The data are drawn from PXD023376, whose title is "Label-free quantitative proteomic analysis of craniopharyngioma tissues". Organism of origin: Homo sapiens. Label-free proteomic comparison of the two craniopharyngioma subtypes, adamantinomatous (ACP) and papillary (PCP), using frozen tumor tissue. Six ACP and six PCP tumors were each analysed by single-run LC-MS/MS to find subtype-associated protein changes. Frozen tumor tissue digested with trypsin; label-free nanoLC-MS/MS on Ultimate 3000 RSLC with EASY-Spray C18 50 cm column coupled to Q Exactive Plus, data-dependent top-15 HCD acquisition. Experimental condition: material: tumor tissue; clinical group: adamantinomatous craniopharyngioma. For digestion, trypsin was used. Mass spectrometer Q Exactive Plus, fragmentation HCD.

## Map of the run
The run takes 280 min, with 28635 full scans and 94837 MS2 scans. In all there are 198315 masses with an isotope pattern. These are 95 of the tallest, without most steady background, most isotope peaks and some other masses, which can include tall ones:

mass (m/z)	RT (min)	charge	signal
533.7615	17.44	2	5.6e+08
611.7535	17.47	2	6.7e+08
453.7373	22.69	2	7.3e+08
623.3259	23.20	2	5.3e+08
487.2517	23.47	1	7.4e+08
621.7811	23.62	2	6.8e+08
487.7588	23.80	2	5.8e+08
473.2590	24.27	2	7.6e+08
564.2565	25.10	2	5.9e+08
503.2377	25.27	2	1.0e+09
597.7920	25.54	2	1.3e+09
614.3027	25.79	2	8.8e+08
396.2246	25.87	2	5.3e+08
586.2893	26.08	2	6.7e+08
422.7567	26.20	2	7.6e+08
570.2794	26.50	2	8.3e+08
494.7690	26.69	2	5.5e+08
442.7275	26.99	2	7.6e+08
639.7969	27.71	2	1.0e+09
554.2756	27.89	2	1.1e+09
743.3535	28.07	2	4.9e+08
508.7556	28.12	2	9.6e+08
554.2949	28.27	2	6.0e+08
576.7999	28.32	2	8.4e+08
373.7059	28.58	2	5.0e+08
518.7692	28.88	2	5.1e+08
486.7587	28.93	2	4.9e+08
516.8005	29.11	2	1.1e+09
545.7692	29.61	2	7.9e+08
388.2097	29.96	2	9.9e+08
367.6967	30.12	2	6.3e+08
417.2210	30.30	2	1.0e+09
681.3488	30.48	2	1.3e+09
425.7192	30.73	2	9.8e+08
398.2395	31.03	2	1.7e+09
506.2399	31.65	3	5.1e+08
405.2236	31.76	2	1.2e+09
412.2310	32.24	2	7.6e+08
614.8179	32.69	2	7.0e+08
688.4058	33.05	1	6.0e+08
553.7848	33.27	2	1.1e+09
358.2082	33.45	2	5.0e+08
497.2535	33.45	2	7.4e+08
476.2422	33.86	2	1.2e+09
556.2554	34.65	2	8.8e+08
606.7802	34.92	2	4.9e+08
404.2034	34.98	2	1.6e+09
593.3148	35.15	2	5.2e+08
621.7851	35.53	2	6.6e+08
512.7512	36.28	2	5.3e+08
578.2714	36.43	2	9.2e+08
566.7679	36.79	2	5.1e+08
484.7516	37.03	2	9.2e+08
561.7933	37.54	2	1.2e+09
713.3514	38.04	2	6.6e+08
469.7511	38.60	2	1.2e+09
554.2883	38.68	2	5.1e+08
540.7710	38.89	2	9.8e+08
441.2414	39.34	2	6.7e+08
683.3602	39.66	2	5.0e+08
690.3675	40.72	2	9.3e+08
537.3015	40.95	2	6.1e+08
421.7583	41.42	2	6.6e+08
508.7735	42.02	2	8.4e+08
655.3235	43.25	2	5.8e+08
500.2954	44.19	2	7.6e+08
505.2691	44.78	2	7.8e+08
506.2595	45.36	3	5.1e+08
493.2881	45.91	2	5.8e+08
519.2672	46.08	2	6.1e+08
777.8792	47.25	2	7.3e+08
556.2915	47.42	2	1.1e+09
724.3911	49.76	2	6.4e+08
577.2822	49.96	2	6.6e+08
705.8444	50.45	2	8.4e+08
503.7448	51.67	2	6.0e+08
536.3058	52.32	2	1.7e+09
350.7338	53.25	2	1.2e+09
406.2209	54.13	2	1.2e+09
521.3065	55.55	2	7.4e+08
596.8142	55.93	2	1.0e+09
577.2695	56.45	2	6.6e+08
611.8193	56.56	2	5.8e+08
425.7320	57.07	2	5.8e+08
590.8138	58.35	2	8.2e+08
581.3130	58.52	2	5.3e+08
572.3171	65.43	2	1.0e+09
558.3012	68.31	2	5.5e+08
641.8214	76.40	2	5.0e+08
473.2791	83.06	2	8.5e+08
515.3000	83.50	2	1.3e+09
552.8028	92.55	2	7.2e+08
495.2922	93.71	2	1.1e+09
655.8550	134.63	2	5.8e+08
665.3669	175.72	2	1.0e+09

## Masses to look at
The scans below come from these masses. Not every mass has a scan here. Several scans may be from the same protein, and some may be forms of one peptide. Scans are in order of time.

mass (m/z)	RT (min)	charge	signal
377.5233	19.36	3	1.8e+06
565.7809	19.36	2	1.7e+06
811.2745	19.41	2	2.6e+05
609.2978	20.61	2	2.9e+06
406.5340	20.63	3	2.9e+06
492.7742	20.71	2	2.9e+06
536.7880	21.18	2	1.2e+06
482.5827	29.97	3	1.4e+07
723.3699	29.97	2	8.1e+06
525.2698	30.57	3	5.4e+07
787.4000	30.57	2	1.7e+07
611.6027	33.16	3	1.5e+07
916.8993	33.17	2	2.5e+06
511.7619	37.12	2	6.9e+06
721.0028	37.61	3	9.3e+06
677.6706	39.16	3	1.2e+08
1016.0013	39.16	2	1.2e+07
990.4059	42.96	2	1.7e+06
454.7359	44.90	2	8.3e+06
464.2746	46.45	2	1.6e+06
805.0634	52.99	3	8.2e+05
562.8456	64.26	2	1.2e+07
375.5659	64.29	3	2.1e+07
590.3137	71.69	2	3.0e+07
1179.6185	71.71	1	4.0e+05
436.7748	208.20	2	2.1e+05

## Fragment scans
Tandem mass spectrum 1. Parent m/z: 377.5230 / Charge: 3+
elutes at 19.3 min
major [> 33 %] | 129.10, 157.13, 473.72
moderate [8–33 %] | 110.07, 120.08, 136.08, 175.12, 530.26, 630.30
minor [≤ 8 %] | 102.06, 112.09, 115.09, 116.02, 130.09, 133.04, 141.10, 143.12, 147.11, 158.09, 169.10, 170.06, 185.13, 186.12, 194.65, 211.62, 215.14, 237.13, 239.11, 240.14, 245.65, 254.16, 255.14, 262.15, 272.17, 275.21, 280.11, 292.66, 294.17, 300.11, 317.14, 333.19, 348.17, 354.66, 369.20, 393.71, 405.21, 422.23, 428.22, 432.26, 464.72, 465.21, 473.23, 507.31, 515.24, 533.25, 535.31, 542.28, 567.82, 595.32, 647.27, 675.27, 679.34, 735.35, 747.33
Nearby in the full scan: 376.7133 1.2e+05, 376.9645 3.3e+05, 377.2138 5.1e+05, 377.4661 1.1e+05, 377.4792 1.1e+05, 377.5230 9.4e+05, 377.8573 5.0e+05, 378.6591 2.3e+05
Possible identities: {"AIC[+57.0215]RPTC[+57.0215]PR": "very high"}
Fragment assignments: 175.12 y1 +R; 272.17 y2 +P; 533.25 y4 +TC[+57.0215]; 630.30 y5 +P; 393.71 y6++ +R; 473.72 y7++ +C[+57.0215]; 530.26 y8++ +I; 185.13 b2 +AI; 158.09 y1-NH3; 254.16 y2-H2O; 255.14 y2-NH3; 515.24 y4-H2O; 464.72 y7-H2O++; 465.21 y7-NH3++; 157.13 a2; 317.14 C[+57.0215]R internal; 112.09 Imm-R-NH3; 133.04 Imm-C(cam)

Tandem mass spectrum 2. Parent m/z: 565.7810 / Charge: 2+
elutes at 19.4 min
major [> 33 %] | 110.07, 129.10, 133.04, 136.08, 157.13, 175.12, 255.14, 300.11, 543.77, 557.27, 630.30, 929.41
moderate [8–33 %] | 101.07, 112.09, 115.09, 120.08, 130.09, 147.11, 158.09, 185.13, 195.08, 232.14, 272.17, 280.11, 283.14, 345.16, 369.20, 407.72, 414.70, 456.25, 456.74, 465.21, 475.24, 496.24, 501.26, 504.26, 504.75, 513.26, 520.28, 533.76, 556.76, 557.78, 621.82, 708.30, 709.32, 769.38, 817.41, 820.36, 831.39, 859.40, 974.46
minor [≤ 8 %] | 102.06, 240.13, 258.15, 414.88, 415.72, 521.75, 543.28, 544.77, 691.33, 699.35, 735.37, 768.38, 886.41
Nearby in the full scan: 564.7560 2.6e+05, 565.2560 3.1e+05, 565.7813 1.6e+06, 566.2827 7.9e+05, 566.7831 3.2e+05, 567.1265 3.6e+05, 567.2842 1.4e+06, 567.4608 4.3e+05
Same neutral mass as scan 1, in a different charge state and at about the same time. Shared peaks include scan 1's b2, y1, y2 and y5.
Possible identities: {"AIC[+57.0215]RPTC[+57.0215]PR": "very high"}
Fragment assignments: 175.12 y1 +R; 272.17 y2 +P; 630.30 y5 +PTC[+57.0215]; 185.13 b2 +AI; 345.16 b3 +C[+57.0215]; 501.26 b4 +R; 699.35 b6 +PT; 859.40 b7 +C[+57.0215]; 158.09 y1-NH3; 255.14 y2-NH3; 769.38 y6-NH3; 929.41 y7-NH3; 465.21 y7-NH3++; 521.75 y8-NH3++; 157.13 a2; 557.27 prec-NH3++; 112.09 Imm-R-NH3; 133.04 Imm-C(cam)

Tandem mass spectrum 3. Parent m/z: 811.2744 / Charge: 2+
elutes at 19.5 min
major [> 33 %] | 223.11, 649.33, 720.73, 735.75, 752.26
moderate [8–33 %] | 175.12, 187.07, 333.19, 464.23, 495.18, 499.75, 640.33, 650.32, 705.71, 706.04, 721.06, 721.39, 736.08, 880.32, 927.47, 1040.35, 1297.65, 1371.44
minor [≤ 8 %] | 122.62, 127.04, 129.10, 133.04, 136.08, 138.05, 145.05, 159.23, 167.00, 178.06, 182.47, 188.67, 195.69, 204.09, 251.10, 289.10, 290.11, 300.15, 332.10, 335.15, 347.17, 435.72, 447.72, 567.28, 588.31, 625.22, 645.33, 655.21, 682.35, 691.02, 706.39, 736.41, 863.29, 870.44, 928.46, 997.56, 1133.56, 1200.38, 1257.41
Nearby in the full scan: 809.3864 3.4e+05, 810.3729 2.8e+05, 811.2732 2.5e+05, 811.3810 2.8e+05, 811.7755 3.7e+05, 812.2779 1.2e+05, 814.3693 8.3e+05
Possible identities: {"SYGGGC[+57.0215]C[+57.0215]QPC[+57.0215]C[+57.0215]C[+57.0215]R": "very high"}
Fragment assignments: 175.12 y1 +R; 335.15 y2 +C[+57.0215]; 495.18 y3 +C[+57.0215]; 655.21 y4 +C[+57.0215]; 752.26 y5 +P; 880.32 y6 +Q; 1040.35 y7 +C[+57.0215]; 1200.38 y8 +C[+57.0215]; 1257.41 y9 +G; 1371.44 y11 +GG; 251.10 b2 +SY; 863.29 y6-NH3; 290.11 b3-H2O; 223.11 a2; 332.10 GGGC[+57.0215] internal; 133.04 Imm-C(cam); 136.08 Imm-Y

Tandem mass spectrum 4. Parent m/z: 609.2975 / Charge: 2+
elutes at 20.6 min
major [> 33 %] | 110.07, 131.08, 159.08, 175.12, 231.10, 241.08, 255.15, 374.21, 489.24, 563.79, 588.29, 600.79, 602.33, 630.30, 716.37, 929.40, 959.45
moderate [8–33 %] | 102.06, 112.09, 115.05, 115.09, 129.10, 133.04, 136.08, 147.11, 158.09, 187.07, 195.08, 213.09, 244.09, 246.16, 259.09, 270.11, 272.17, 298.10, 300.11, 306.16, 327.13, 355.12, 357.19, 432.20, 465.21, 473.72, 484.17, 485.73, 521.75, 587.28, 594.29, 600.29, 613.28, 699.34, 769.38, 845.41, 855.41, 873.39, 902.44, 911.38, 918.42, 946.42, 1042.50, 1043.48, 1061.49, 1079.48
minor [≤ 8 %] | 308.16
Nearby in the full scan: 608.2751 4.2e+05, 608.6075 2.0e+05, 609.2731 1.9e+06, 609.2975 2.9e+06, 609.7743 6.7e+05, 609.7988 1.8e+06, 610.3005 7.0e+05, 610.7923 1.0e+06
Compared with scan 2, this peptide measures about 87.03 Da heavier. Shared peaks include scan 2's y1 and y5. Shifted by that mass: that scan's b3 to 432.20 (b4 here), b4 to 588.29 (b5 here), b7 to 946.42 (b8 here).
Possible identities: {"SAIC[+57.0215]RPTC[+57.0215]PR": "very high"}
Fragment assignments: 175.12 y1 +R; 630.30 y5; 159.08 b2 +SA; 432.20 b4 +IC[+57.0215]; 588.29 b5 +R; 946.42 b8 +PTC[+57.0215]; 473.72 b8++; 1043.48 b9 +P; 158.09 y1-NH3; 255.15 y2-NH3; 613.28 y5-NH3; 1042.50 y8-NH3; 521.75 y8-NH3++; 929.40 b8-NH3; 465.21 b8-NH3++; 131.08 a2; 918.42 a8; 600.29 prec-H2O++; 600.79 prec-NH3++; 112.09 Imm-R-NH3; 133.04 Imm-C(cam)

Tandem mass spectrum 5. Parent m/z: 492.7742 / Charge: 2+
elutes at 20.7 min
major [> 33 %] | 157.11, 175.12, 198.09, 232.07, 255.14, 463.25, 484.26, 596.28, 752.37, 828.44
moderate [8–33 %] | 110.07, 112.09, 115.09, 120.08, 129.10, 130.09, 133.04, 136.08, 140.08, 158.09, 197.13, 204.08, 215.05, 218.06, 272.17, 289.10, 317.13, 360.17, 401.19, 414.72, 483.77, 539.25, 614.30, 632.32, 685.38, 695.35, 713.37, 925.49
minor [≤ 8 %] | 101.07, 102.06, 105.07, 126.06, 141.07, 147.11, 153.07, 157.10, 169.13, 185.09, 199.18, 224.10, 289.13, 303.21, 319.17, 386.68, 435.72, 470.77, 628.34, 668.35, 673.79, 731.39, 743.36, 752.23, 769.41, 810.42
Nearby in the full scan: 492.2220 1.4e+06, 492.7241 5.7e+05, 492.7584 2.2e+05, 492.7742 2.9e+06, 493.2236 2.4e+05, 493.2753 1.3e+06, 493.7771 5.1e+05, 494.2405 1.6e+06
Possible identities: {"RPVTC[+57.0215]VPR": "very high"}
Fragment assignments: 175.12 y1 +R; 272.17 y2 +P; 632.32 y5 +TC[+57.0215]V; 731.39 y6 +V; 828.44 y7 +P; 414.72 y7++; 614.30 b5; 713.37 b6 +V; 810.42 b7 +P; 157.11 y1-H2O; 158.09 y1-NH3; 255.14 y2-NH3; 685.38 a6; 483.77 prec-H2O++; 484.26 prec-NH3++; 112.09 Imm-R-NH3; 133.04 Imm-C(cam)

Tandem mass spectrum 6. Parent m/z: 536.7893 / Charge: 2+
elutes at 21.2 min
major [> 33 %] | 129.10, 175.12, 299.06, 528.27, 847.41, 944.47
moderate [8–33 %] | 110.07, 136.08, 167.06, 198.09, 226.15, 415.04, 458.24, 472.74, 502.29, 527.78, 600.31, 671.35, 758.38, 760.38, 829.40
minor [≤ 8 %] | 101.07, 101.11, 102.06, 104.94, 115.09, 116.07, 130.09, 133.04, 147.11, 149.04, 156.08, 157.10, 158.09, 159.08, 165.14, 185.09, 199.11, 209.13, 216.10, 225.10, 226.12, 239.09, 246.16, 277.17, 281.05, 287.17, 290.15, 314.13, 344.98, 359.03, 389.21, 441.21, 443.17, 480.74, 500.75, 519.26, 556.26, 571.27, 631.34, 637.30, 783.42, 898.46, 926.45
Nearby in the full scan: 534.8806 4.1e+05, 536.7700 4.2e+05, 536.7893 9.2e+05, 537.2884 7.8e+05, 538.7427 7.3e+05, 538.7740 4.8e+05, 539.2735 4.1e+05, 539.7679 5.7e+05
Possible identities: {"KPSEELVDR": "high"}
Fragment assignments: 175.12 y1 +R; 290.15 y2 +D; 389.21 y3 +V; 502.29 y4 +L; 631.34 y5 +E; 760.38 y6 +E; 847.41 y7 +S; 944.47 y8 +P; 472.74 y8++; 226.15 b2 +KP; 571.27 b5 +SEE; 783.42 b7 +LV; 898.46 b8 +D; 158.09 y1-NH3; 829.40 y7-H2O; 926.45 y8-H2O; 209.13 b2-NH3; 101.11 a1; 527.78 prec-H2O++; 528.27 prec-NH3++; 157.10 PS-CO internal; 185.09 PS internal; 314.13 PSE internal; 443.17 PSEE internal; 556.26 PSEEL internal; 102.06 Imm-E

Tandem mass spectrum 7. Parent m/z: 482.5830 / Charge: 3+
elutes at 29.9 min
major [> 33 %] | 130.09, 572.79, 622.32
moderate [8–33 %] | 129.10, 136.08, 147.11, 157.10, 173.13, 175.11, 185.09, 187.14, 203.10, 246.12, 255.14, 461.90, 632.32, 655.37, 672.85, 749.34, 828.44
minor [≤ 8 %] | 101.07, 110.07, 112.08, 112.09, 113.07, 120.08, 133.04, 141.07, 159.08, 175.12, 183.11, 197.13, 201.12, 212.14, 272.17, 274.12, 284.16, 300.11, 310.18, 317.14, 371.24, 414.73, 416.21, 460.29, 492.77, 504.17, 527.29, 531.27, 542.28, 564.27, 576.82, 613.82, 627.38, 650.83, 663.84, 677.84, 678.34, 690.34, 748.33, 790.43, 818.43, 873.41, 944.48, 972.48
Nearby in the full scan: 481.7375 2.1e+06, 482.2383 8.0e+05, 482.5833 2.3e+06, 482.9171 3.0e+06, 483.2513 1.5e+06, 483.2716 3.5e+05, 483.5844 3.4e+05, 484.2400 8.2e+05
Compared with scan 5, the neutral mass is about 461.19 Da heavier. The peaks in common include scan 5's y1, y2, y5, y7 and y7++.
Possible identities: {"TTVC[+57.0215]RPVTC[+57.0215]VPR": "very high"}
Fragment assignments: 175.12 y1 +R; 272.17 y2 +P; 371.24 y3 +V; 531.27 y4 +C[+57.0215]; 632.32 y5 +T; 828.44 y7 +PV; 414.73 y7++; 492.77 y8++ +R; 572.79 y9++ +C[+57.0215]; 622.32 y10++ +V; 672.85 y11++ +T; 203.10 b2 +TT; 255.14 y2-NH3; 613.82 y10-NH3++; 663.84 y11-H2O++; 185.09 b2-H2O; 284.16 b3-H2O; 175.11 a2; 173.13 TV-CO internal; 183.11 TV-H2O internal; 197.13 PV internal; 201.12 TV internal; 317.14 C[+57.0215]R internal; 416.21 VC[+57.0215]R internal; 112.09 Imm-R-NH3; 133.04 Imm-C(cam)

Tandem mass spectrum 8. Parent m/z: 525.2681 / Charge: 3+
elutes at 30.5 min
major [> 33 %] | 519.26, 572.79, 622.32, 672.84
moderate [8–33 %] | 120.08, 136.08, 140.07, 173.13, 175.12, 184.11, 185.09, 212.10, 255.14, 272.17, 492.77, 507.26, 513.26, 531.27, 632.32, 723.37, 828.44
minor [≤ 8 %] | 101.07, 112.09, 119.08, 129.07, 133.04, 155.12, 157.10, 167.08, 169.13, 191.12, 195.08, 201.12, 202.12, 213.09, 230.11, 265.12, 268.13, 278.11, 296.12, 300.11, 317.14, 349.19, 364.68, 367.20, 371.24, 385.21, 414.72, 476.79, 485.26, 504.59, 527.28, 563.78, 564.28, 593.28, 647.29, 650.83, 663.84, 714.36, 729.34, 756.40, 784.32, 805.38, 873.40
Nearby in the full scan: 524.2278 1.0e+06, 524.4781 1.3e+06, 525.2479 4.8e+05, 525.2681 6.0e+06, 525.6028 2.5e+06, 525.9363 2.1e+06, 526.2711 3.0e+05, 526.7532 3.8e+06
Relative to scan 7, this peptide measures about 128.06 Da heavier. Shared peaks include scan 7's y4, y5, y7, y7++, y8++, y9++, y10++ and y11++.
Possible identities: {"QTTVC[+57.0215]RPVTC[+57.0215]VPR": "very high"}
Fragment assignments: 175.12 y1 +R; 272.17 y2 +P; 371.24 y3 +V; 531.27 y4 +C[+57.0215]; 632.32 y5 +T; 828.44 y7 +PV; 414.72 y7++; 492.77 y8++ +R; 572.79 y9++ +C[+57.0215]; 622.32 y10++ +V; 672.84 y11++ +T; 723.37 y12++ +T; 230.11 b2 +QT; 255.14 y2-NH3; 714.36 y6-NH3; 563.78 y9-H2O++; 564.28 y9-NH3++; 663.84 y11-H2O++; 212.10 b2-H2O; 213.09 b2-NH3; 729.34 b6-NH3; 364.68 b6-H2O++; 513.26 b9-H2O++; 593.28 b10-H2O++; 101.07 a1; 202.12 a2; 519.26 prec-H2O+++; 173.13 TV-CO internal; 201.12 TV internal; 317.14 C[+57.0215]R internal; 112.09 Imm-R-NH3; 133.04 Imm-C(cam)

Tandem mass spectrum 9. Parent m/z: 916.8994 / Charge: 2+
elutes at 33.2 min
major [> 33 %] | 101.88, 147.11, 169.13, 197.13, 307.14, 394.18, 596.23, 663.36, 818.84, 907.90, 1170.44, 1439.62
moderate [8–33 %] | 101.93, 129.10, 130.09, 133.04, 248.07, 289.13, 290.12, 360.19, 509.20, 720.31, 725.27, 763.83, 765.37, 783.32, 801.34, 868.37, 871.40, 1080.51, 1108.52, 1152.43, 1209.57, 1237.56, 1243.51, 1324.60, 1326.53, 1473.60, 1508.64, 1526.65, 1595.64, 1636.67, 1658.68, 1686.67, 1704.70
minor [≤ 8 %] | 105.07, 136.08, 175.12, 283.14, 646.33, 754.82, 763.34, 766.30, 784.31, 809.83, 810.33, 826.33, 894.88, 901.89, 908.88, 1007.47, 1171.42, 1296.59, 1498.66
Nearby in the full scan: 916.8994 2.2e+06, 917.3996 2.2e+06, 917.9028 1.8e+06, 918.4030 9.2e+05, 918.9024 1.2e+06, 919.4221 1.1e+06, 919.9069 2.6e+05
Possible identities: {"PVYFRPSC[+57.0215]TESDSC[+57.0215]K": "very high"}
Fragment assignments: 147.11 y1 +K; 307.14 y2 +C[+57.0215]; 394.18 y3 +S; 509.20 y4 +D; 596.23 y5 +S; 725.27 y6 +E; 826.33 y7 +T; 1170.44 y10 +PSC[+57.0215]; 1326.53 y11 +R; 1473.60 y12 +F; 1636.67 y13 +Y; 818.84 y13++; 868.37 y14++ +V; 197.13 b2 +PV; 360.19 b3 +Y; 663.36 b5 +FR; 1007.47 b8 +PSC[+57.0215]; 1108.52 b9 +T; 1237.56 b10 +E; 1324.60 b11 +S; 1439.62 b12 +D; 720.31 b12++; 1526.65 b13 +S; 763.83 b13++; 129.10 y1-H2O; 130.09 y1-NH3; 289.13 y2-H2O; 290.12 y2-NH3; 1152.43 y10-H2O; 809.83 y13-H2O++; 810.33 y13-NH3++; 646.33 b5-NH3; 1508.64 b13-H2O; 754.82 b13-H2O++; 169.13 a2; 1209.57 a10; 1498.66 a13; 907.90 prec-H2O++; 248.07 SC[+57.0215] internal; 133.04 Imm-C(cam); 136.08 Imm-Y

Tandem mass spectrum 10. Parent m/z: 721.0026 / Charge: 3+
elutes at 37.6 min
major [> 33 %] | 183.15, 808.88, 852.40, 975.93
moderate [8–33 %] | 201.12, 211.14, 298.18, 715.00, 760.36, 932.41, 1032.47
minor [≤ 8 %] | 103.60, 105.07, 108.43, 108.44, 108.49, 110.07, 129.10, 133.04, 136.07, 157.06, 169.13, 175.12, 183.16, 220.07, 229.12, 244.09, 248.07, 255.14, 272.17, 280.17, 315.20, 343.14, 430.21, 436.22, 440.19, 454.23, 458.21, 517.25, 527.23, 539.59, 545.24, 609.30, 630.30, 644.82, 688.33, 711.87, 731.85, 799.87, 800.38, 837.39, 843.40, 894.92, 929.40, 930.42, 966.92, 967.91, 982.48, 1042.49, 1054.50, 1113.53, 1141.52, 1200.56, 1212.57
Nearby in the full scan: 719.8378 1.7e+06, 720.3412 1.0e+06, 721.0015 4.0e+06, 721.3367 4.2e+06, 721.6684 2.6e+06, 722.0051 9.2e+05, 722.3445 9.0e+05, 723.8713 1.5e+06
Relative to scan 2, the neutral mass is about 1030.44 Da heavier. The peaks in common include that scan's y1, y2 and y5.
Possible identities: {"PLSC[+57.0215]SPGSSASAIC[+57.0215]RPTC[+57.0215]PR": "very high"}
Fragment assignments: 175.12 y1 +R; 272.17 y2 +P; 630.30 y5 +PTC[+57.0215]; 609.30 y10++; 644.82 y11++ +A; 688.33 y12++ +S; 731.85 y13++ +S; 760.36 y14++ +G; 808.88 y15++ +P; 852.40 y16++ +S; 932.41 y17++ +C[+57.0215]; 975.93 y18++ +S; 1032.47 y19++ +L; 211.14 b2 +PL; 298.18 b3 +S; 458.21 b4 +C[+57.0215]; 545.24 b5 +S; 255.14 y2-NH3; 929.40 y7-NH3; 1042.49 y8-NH3; 1113.53 y9-NH3; 1200.56 y10-NH3; 800.38 y15-NH3++; 843.40 y16-H2O++; 966.92 y18-H2O++; 280.17 b3-H2O; 440.19 b4-H2O; 527.23 b5-H2O; 183.15 a2; 430.21 a4; 517.25 a5; 715.00 prec-H2O+++; 201.12 LS internal; 220.07 SC[+57.0215]-CO internal; 248.07 SC[+57.0215] internal; 133.04 Imm-C(cam)

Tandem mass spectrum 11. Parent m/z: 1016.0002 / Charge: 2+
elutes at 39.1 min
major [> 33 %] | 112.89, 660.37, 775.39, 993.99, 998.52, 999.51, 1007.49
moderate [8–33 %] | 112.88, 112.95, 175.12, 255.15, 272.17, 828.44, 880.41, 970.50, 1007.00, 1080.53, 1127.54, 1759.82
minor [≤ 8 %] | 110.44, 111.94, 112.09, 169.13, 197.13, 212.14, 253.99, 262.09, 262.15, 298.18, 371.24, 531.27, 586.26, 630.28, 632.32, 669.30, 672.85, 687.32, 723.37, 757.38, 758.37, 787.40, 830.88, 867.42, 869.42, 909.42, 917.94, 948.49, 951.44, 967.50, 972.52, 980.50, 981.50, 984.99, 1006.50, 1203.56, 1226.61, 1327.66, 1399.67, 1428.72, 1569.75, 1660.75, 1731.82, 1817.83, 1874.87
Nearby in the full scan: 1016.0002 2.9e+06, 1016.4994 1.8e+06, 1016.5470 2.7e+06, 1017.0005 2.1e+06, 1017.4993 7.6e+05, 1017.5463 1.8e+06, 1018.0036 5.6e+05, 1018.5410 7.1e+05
Relative to scan 8, the neutral mass is about 457.20 Da heavier. The peaks in common include scan 8's y1, y2, y3, y4, y5, y7, y11++ and y12++. Shifted by that mass: scan 8's b2 to 687.32 (b6 here).
Possible identities: {"PVTC[+57.0215]QTTVC[+57.0215]RPVTC[+57.0215]VPR": "very high"}
Fragment assignments: 175.12 y1 +R; 272.17 y2 +P; 371.24 y3 +V; 531.27 y4 +C[+57.0215]; 632.32 y5 +T; 828.44 y7 +PV; 672.85 y11++; 723.37 y12++ +T; 787.40 y13++ +Q; 867.42 y14++ +C[+57.0215]; 917.94 y15++ +T; 197.13 b2 +PV; 298.18 b3 +T; 586.26 b5 +C[+57.0215]Q; 687.32 b6 +T; 1203.56 b10; 1399.67 b12 +PV; 1660.75 b14 +TC[+57.0215]; 830.88 b14++; 1759.82 b15 +V; 880.41 b15++; 255.15 y2-NH3; 967.50 y8-NH3; 1127.54 y9-NH3; 1226.61 y10-NH3; 1327.66 y11-NH3; 1428.72 y12-NH3; 1817.83 y15-NH3; 909.42 y15-NH3++; 669.30 b6-H2O; 869.42 b8-H2O; 169.13 a2; 1007.00 prec-H2O++; 1007.49 prec-NH3++; 112.09 Imm-R-NH3

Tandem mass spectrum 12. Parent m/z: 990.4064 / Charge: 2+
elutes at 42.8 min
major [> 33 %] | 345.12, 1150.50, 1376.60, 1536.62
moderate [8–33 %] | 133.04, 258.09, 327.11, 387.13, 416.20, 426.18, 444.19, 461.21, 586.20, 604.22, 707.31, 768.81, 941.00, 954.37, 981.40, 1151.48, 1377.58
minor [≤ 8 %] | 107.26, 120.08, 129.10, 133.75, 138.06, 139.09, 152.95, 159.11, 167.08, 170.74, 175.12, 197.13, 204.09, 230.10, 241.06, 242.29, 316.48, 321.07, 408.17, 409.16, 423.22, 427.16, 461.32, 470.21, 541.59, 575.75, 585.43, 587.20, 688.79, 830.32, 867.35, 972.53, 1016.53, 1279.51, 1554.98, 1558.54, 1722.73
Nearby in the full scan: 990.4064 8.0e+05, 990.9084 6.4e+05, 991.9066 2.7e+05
Possible identities: {"C[+57.0215]PSVC[+57.0215]PEPVSC[+57.0215]PSTSC[+57.0215]R": "very high"}
Fragment assignments: 175.12 y1 +R; 707.31 y6; 867.35 y7 +C[+57.0215]; 954.37 y8 +S; 1150.50 y10 +PV; 575.75 y10++; 1376.60 y12 +PE; 688.79 y12++; 1536.62 y13 +C[+57.0215]; 768.81 y13++; 1722.73 y15 +SV; 258.09 b2 +C[+57.0215]P; 345.12 b3 +S; 444.19 b4 +V; 604.22 b5 +C[+57.0215]; 830.32 b7 +PE; 327.11 b3-H2O; 426.18 b4-H2O; 586.20 b5-H2O; 133.04 a1; 230.10 a2; 416.20 a4; 981.40 prec-H2O++; 197.13 PV internal; 387.13 C[+57.0215]PE internal

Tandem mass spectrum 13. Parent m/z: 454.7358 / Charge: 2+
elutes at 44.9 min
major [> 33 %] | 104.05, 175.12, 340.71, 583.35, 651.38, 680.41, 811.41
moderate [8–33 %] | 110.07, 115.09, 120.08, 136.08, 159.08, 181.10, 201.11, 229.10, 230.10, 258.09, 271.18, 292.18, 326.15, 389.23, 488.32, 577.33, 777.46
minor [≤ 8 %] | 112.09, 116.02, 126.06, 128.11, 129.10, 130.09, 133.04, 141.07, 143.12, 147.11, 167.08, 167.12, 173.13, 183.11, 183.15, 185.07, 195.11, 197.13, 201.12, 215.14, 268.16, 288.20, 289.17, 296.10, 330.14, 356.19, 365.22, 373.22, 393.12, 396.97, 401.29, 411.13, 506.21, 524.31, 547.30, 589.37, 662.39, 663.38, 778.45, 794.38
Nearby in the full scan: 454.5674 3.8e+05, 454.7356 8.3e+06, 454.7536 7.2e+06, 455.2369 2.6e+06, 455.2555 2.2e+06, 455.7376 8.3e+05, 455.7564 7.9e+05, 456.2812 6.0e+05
Possible identities: {"PC[+57.0215]YSILR": "very high"}
Fragment assignments: 175.12 y1 +R; 288.20 y2 +L; 401.29 y3 +I; 488.32 y4 +S; 651.38 y5 +Y; 811.41 y6 +C[+57.0215]; 258.09 b2 +PC[+57.0215]; 271.18 y2-NH3; 794.38 y6-NH3; 230.10 a2; 393.12 C[+57.0215]YS-H2O internal; 411.13 C[+57.0215]YS internal; 112.09 Imm-R-NH3; 133.04 Imm-C(cam); 136.08 Imm-Y

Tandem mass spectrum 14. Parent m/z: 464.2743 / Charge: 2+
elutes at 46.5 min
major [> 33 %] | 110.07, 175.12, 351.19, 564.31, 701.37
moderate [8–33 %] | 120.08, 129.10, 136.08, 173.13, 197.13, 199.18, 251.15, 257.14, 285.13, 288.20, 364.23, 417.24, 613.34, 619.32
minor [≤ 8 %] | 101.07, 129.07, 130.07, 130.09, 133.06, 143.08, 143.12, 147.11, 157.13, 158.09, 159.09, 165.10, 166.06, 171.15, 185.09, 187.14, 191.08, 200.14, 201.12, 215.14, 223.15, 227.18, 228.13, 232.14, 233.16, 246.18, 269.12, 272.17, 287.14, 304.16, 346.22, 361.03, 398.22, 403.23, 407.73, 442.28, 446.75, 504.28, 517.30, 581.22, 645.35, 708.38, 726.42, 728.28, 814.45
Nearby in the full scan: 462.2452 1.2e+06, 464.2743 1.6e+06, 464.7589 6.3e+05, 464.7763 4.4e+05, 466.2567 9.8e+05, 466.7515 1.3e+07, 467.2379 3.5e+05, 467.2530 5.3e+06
Possible identities: {"LIHFLER": "very high"}
Fragment assignments: 175.12 y1 +R; 304.16 y2 +E; 417.24 y3 +L; 564.31 y4 +F; 701.37 y5 +H; 351.19 y5++; 814.45 y6 +I; 407.73 y6++; 227.18 b2 +LI; 364.23 b3 +H; 158.09 y1-NH3; 287.14 y2-NH3; 346.22 b3-H2O; 199.18 a2; 223.15 IH-CO internal; 251.15 IH internal; 257.14 HF-CO internal; 285.13 HF internal; 398.22 IHF internal; 110.07 Imm-H; 120.08 Imm-F

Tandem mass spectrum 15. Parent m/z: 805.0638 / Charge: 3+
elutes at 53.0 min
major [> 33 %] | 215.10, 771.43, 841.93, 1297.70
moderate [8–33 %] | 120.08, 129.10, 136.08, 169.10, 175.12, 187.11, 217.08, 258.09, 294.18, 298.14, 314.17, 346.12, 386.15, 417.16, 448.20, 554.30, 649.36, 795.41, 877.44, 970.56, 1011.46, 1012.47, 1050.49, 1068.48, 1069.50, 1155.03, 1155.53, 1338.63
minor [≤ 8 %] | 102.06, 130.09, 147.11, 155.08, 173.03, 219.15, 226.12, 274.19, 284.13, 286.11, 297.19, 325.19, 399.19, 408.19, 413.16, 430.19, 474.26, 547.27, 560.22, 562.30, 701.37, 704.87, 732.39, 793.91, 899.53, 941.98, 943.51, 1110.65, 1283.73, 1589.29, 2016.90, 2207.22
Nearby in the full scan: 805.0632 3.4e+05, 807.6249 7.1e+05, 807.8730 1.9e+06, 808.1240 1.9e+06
Possible identities: {"VDVSEEAPC[+57.0215]QPTEAKPISPTTR at M+1": "very high"}
Fragment assignments: 175.12 y1 +R; 474.26 y4 +PTT; 771.43 y7 +PIS; 899.53 y8 +K; 970.56 y9 +A; 1297.70 y12 +PTE; 649.36 y12++; 841.93 y15++ +PC[+57.0215]Q; 877.44 y16++ +A; 215.10 b2 +VD; 314.17 b3 +V; 704.87 y13-NH3++; 187.11 a2; 169.10 AP internal; 217.08 SE internal; 226.12 QP internal; 258.09 PC[+57.0215] internal; 297.19 AKP internal; 298.14 EAP internal; 346.12 SEE internal; 386.15 PC[+57.0215]Q internal; 399.19 PTEA internal; 417.16 SEEA internal; 102.06 Imm-E

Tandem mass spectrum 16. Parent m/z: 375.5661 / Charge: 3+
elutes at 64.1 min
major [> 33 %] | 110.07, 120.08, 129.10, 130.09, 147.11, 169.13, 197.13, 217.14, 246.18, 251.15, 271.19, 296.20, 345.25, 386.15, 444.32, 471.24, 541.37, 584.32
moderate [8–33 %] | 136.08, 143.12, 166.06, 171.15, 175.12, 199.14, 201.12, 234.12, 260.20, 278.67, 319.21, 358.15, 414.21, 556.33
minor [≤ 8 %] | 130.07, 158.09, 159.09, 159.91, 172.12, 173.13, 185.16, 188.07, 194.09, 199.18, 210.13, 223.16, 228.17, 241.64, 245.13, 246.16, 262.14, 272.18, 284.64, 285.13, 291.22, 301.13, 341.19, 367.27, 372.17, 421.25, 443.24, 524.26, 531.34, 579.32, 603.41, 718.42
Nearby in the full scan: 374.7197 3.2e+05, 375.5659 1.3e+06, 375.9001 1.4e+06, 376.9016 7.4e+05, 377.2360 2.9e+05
Possible identities: {"LHYGLPVVVK": "very high"}
Fragment assignments: 147.11 y1 +K; 246.18 y2 +V; 345.25 y3 +V; 173.13 y3++; 444.32 y4 +V; 541.37 y5 +P; 271.19 y5++; 251.15 b2 +LH; 414.21 b3 +Y; 471.24 b4 +G; 584.32 b5 +L; 341.19 b6++ +P; 129.10 y1-H2O; 130.09 y1-NH3; 228.17 y2-H2O; 223.16 a2; 443.24 a4; 556.33 a5; 169.13 PV-CO internal; 171.15 VV-CO internal; 197.13 PV internal; 199.14 VV internal; 296.20 PVV internal; 301.13 HY internal; 358.15 HYG internal; 110.07 Imm-H; 136.08 Imm-Y

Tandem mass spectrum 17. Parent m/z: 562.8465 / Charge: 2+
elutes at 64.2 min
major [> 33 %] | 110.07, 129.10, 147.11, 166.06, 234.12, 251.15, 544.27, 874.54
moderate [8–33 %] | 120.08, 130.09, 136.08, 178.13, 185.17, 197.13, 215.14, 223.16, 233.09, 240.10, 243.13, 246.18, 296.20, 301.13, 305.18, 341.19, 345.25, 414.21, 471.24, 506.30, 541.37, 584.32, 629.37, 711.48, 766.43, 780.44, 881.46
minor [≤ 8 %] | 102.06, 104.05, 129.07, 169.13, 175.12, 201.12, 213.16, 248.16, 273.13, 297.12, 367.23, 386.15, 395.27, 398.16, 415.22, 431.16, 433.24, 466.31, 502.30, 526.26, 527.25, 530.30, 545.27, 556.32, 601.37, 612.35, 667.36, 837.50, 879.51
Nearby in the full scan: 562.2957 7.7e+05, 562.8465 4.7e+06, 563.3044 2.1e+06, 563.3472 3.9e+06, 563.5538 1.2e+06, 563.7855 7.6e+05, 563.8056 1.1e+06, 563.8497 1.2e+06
Same neutral mass as scan 16, in a different charge state and at about the same time. Shared peaks include that scan's b3, b4, b5, b6++, y1, y2, y3 and y5.
Possible identities: {"LHYGLPVVVK": "very high"}
Fragment assignments: 147.11 y1 +K; 246.18 y2 +V; 345.25 y3 +V; 541.37 y5 +PV; 711.48 y7 +GL; 874.54 y8 +Y; 506.30 y9++ +H; 251.15 b2 +LH; 414.21 b3 +Y; 471.24 b4 +G; 584.32 b5 +L; 341.19 b6++ +P; 780.44 b7 +V; 879.51 b8 +V; 129.10 y1-H2O; 130.09 y1-NH3; 223.16 a2; 556.32 a5; 169.13 PV-CO internal; 197.13 PV internal; 273.13 HY-CO internal; 296.20 PVV internal; 301.13 HY internal; 367.23 GLPV internal; 395.27 PVVV internal; 110.07 Imm-H; 136.08 Imm-Y

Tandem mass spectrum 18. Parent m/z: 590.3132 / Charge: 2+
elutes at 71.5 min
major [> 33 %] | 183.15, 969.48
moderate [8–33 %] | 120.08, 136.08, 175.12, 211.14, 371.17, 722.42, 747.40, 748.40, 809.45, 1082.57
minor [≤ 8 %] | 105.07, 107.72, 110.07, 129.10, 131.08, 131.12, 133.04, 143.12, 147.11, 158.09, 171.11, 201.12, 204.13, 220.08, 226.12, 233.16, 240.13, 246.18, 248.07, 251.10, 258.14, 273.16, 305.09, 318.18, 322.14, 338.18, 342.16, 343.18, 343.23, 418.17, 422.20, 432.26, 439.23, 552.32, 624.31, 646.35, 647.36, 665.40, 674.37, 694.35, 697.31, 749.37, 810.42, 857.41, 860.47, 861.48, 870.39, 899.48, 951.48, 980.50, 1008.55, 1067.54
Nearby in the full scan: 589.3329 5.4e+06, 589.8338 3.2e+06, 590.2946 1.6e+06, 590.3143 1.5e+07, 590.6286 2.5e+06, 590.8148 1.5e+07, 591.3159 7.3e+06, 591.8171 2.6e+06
Possible identities: {"PIC[+57.0215]SGLLTYR": "very high"}
Fragment assignments: 175.12 y1 +R; 338.18 y2 +Y; 439.23 y3 +T; 552.32 y4 +L; 665.40 y5 +L; 722.42 y6 +G; 809.45 y7 +S; 969.48 y8 +C[+57.0215]; 1082.57 y9 +I; 211.14 b2 +PI; 371.17 b3 +C[+57.0215]; 158.09 y1-NH3; 422.20 y3-NH3; 951.48 y8-H2O; 183.15 a2; 343.18 a3; 143.12 GL-CO internal; 171.11 GL internal; 220.08 C[+57.0215]S-CO internal; 240.13 SGL-H2O internal; 248.07 C[+57.0215]S internal; 258.14 SGL internal; 305.09 C[+57.0215]SG internal; 418.17 IC[+57.0215]SG internal; 133.04 Imm-C(cam); 136.08 Imm-Y

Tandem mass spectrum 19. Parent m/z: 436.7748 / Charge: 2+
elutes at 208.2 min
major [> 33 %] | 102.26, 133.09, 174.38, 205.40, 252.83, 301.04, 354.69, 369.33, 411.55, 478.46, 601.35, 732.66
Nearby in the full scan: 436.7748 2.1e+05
Possible identities: {"LVGRGGRR at M+2": "low"}
Fragment assignments: 601.35 y5

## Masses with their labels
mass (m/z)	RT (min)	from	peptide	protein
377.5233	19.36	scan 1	AIC[+57.0215]RPTC[+57.0215]PR	KRTAP16-1 (or a close relative)
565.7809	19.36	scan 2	AIC[+57.0215]RPTC[+57.0215]PR	KRTAP16-1 (or a close relative)
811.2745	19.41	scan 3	SYGGGC[+57.0215]C[+57.0215]QPC[+57.0215]C[+57.0215]C[+57.0215]R	KRTAP2-1 (or a close relative)
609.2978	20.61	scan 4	SAIC[+57.0215]RPTC[+57.0215]PR	KRTAP16-1 (or a close relative)
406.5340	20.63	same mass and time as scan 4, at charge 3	SAIC[+57.0215]RPTC[+57.0215]PR	KRTAP16-1 (or a close relative)
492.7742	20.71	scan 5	RPVTC[+57.0215]VPR	KRTAP2-1 (or a close relative)
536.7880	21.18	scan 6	KPSEELVDR	SULT1E1
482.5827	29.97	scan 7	TTVC[+57.0215]RPVTC[+57.0215]VPR	KRTAP2-1 (or a close relative)
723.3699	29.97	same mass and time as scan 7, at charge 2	TTVC[+57.0215]RPVTC[+57.0215]VPR	KRTAP2-1 (or a close relative)
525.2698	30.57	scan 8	QTTVC[+57.0215]RPVTC[+57.0215]VPR	KRTAP2-1 (or a close relative)
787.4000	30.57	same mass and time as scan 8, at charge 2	QTTVC[+57.0215]RPVTC[+57.0215]VPR	KRTAP2-1 (or a close relative)
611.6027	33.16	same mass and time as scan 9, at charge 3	PVYFRPSC[+57.0215]TESDSC[+57.0215]K	KRTAP16-1 (or a close relative)
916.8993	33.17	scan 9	PVYFRPSC[+57.0215]TESDSC[+57.0215]K	KRTAP16-1 (or a close relative)
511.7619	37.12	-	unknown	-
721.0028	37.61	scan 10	PLSC[+57.0215]SPGSSASAIC[+57.0215]RPTC[+57.0215]PR	KRTAP16-1 (or a close relative)
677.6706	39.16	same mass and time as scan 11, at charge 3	PVTC[+57.0215]QTTVC[+57.0215]RPVTC[+57.0215]VPR	KRTAP2-1 (or a close relative)
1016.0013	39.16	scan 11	PVTC[+57.0215]QTTVC[+57.0215]RPVTC[+57.0215]VPR	KRTAP2-1 (or a close relative)
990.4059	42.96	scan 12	C[+57.0215]PSVC[+57.0215]PEPVSC[+57.0215]PSTSC[+57.0215]R	KRTAP16-1 (or a close relative)
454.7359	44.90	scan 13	PC[+57.0215]YSILR	KRTAP16-1 (or a close relative)
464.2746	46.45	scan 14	LIHFLER	SULT1E1
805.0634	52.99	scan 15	VDVSEEAPC[+57.0215]QPTEAKPISPTTR at M+1	KRTAP16-1 (or a close relative)
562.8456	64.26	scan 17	LHYGLPVVVK	CTNNB1
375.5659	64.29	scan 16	LHYGLPVVVK	CTNNB1
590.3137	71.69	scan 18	PIC[+57.0215]SGLLTYR	KRTAP16-1 (or a close relative)
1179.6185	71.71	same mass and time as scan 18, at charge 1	PIC[+57.0215]SGLLTYR	KRTAP16-1 (or a close relative)
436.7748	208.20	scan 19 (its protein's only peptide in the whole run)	LVGRGGRR at M+2 (uncertain)	MAP1A, if the peptide is right (rests on one peptide)

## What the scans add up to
- Scans 1, 2, 4, 9, 10, 12, 13, 15 and 18: 8 peptides of Keratin-associated protein 16-1 (KRTAP16-1, A8MUX0). These scans cover residues 339-375, 403-412, 428-434, 446-460 and 481-502 of its 517 residues.
- Scans 3, 5, 7, 8 and 11: 5 peptides of Keratin-associated protein 2-1 (KRTAP2-1, Q9BYU5). These scans cover residues 14-26 and 33-49 of its 128 residues. Each could also come from a close relative.
- Scans 6 and 14: 2 peptides of Sulfotransferase 1E1 (SULT1E1, P49888). These scans cover residues 206-221 of its 294 residues.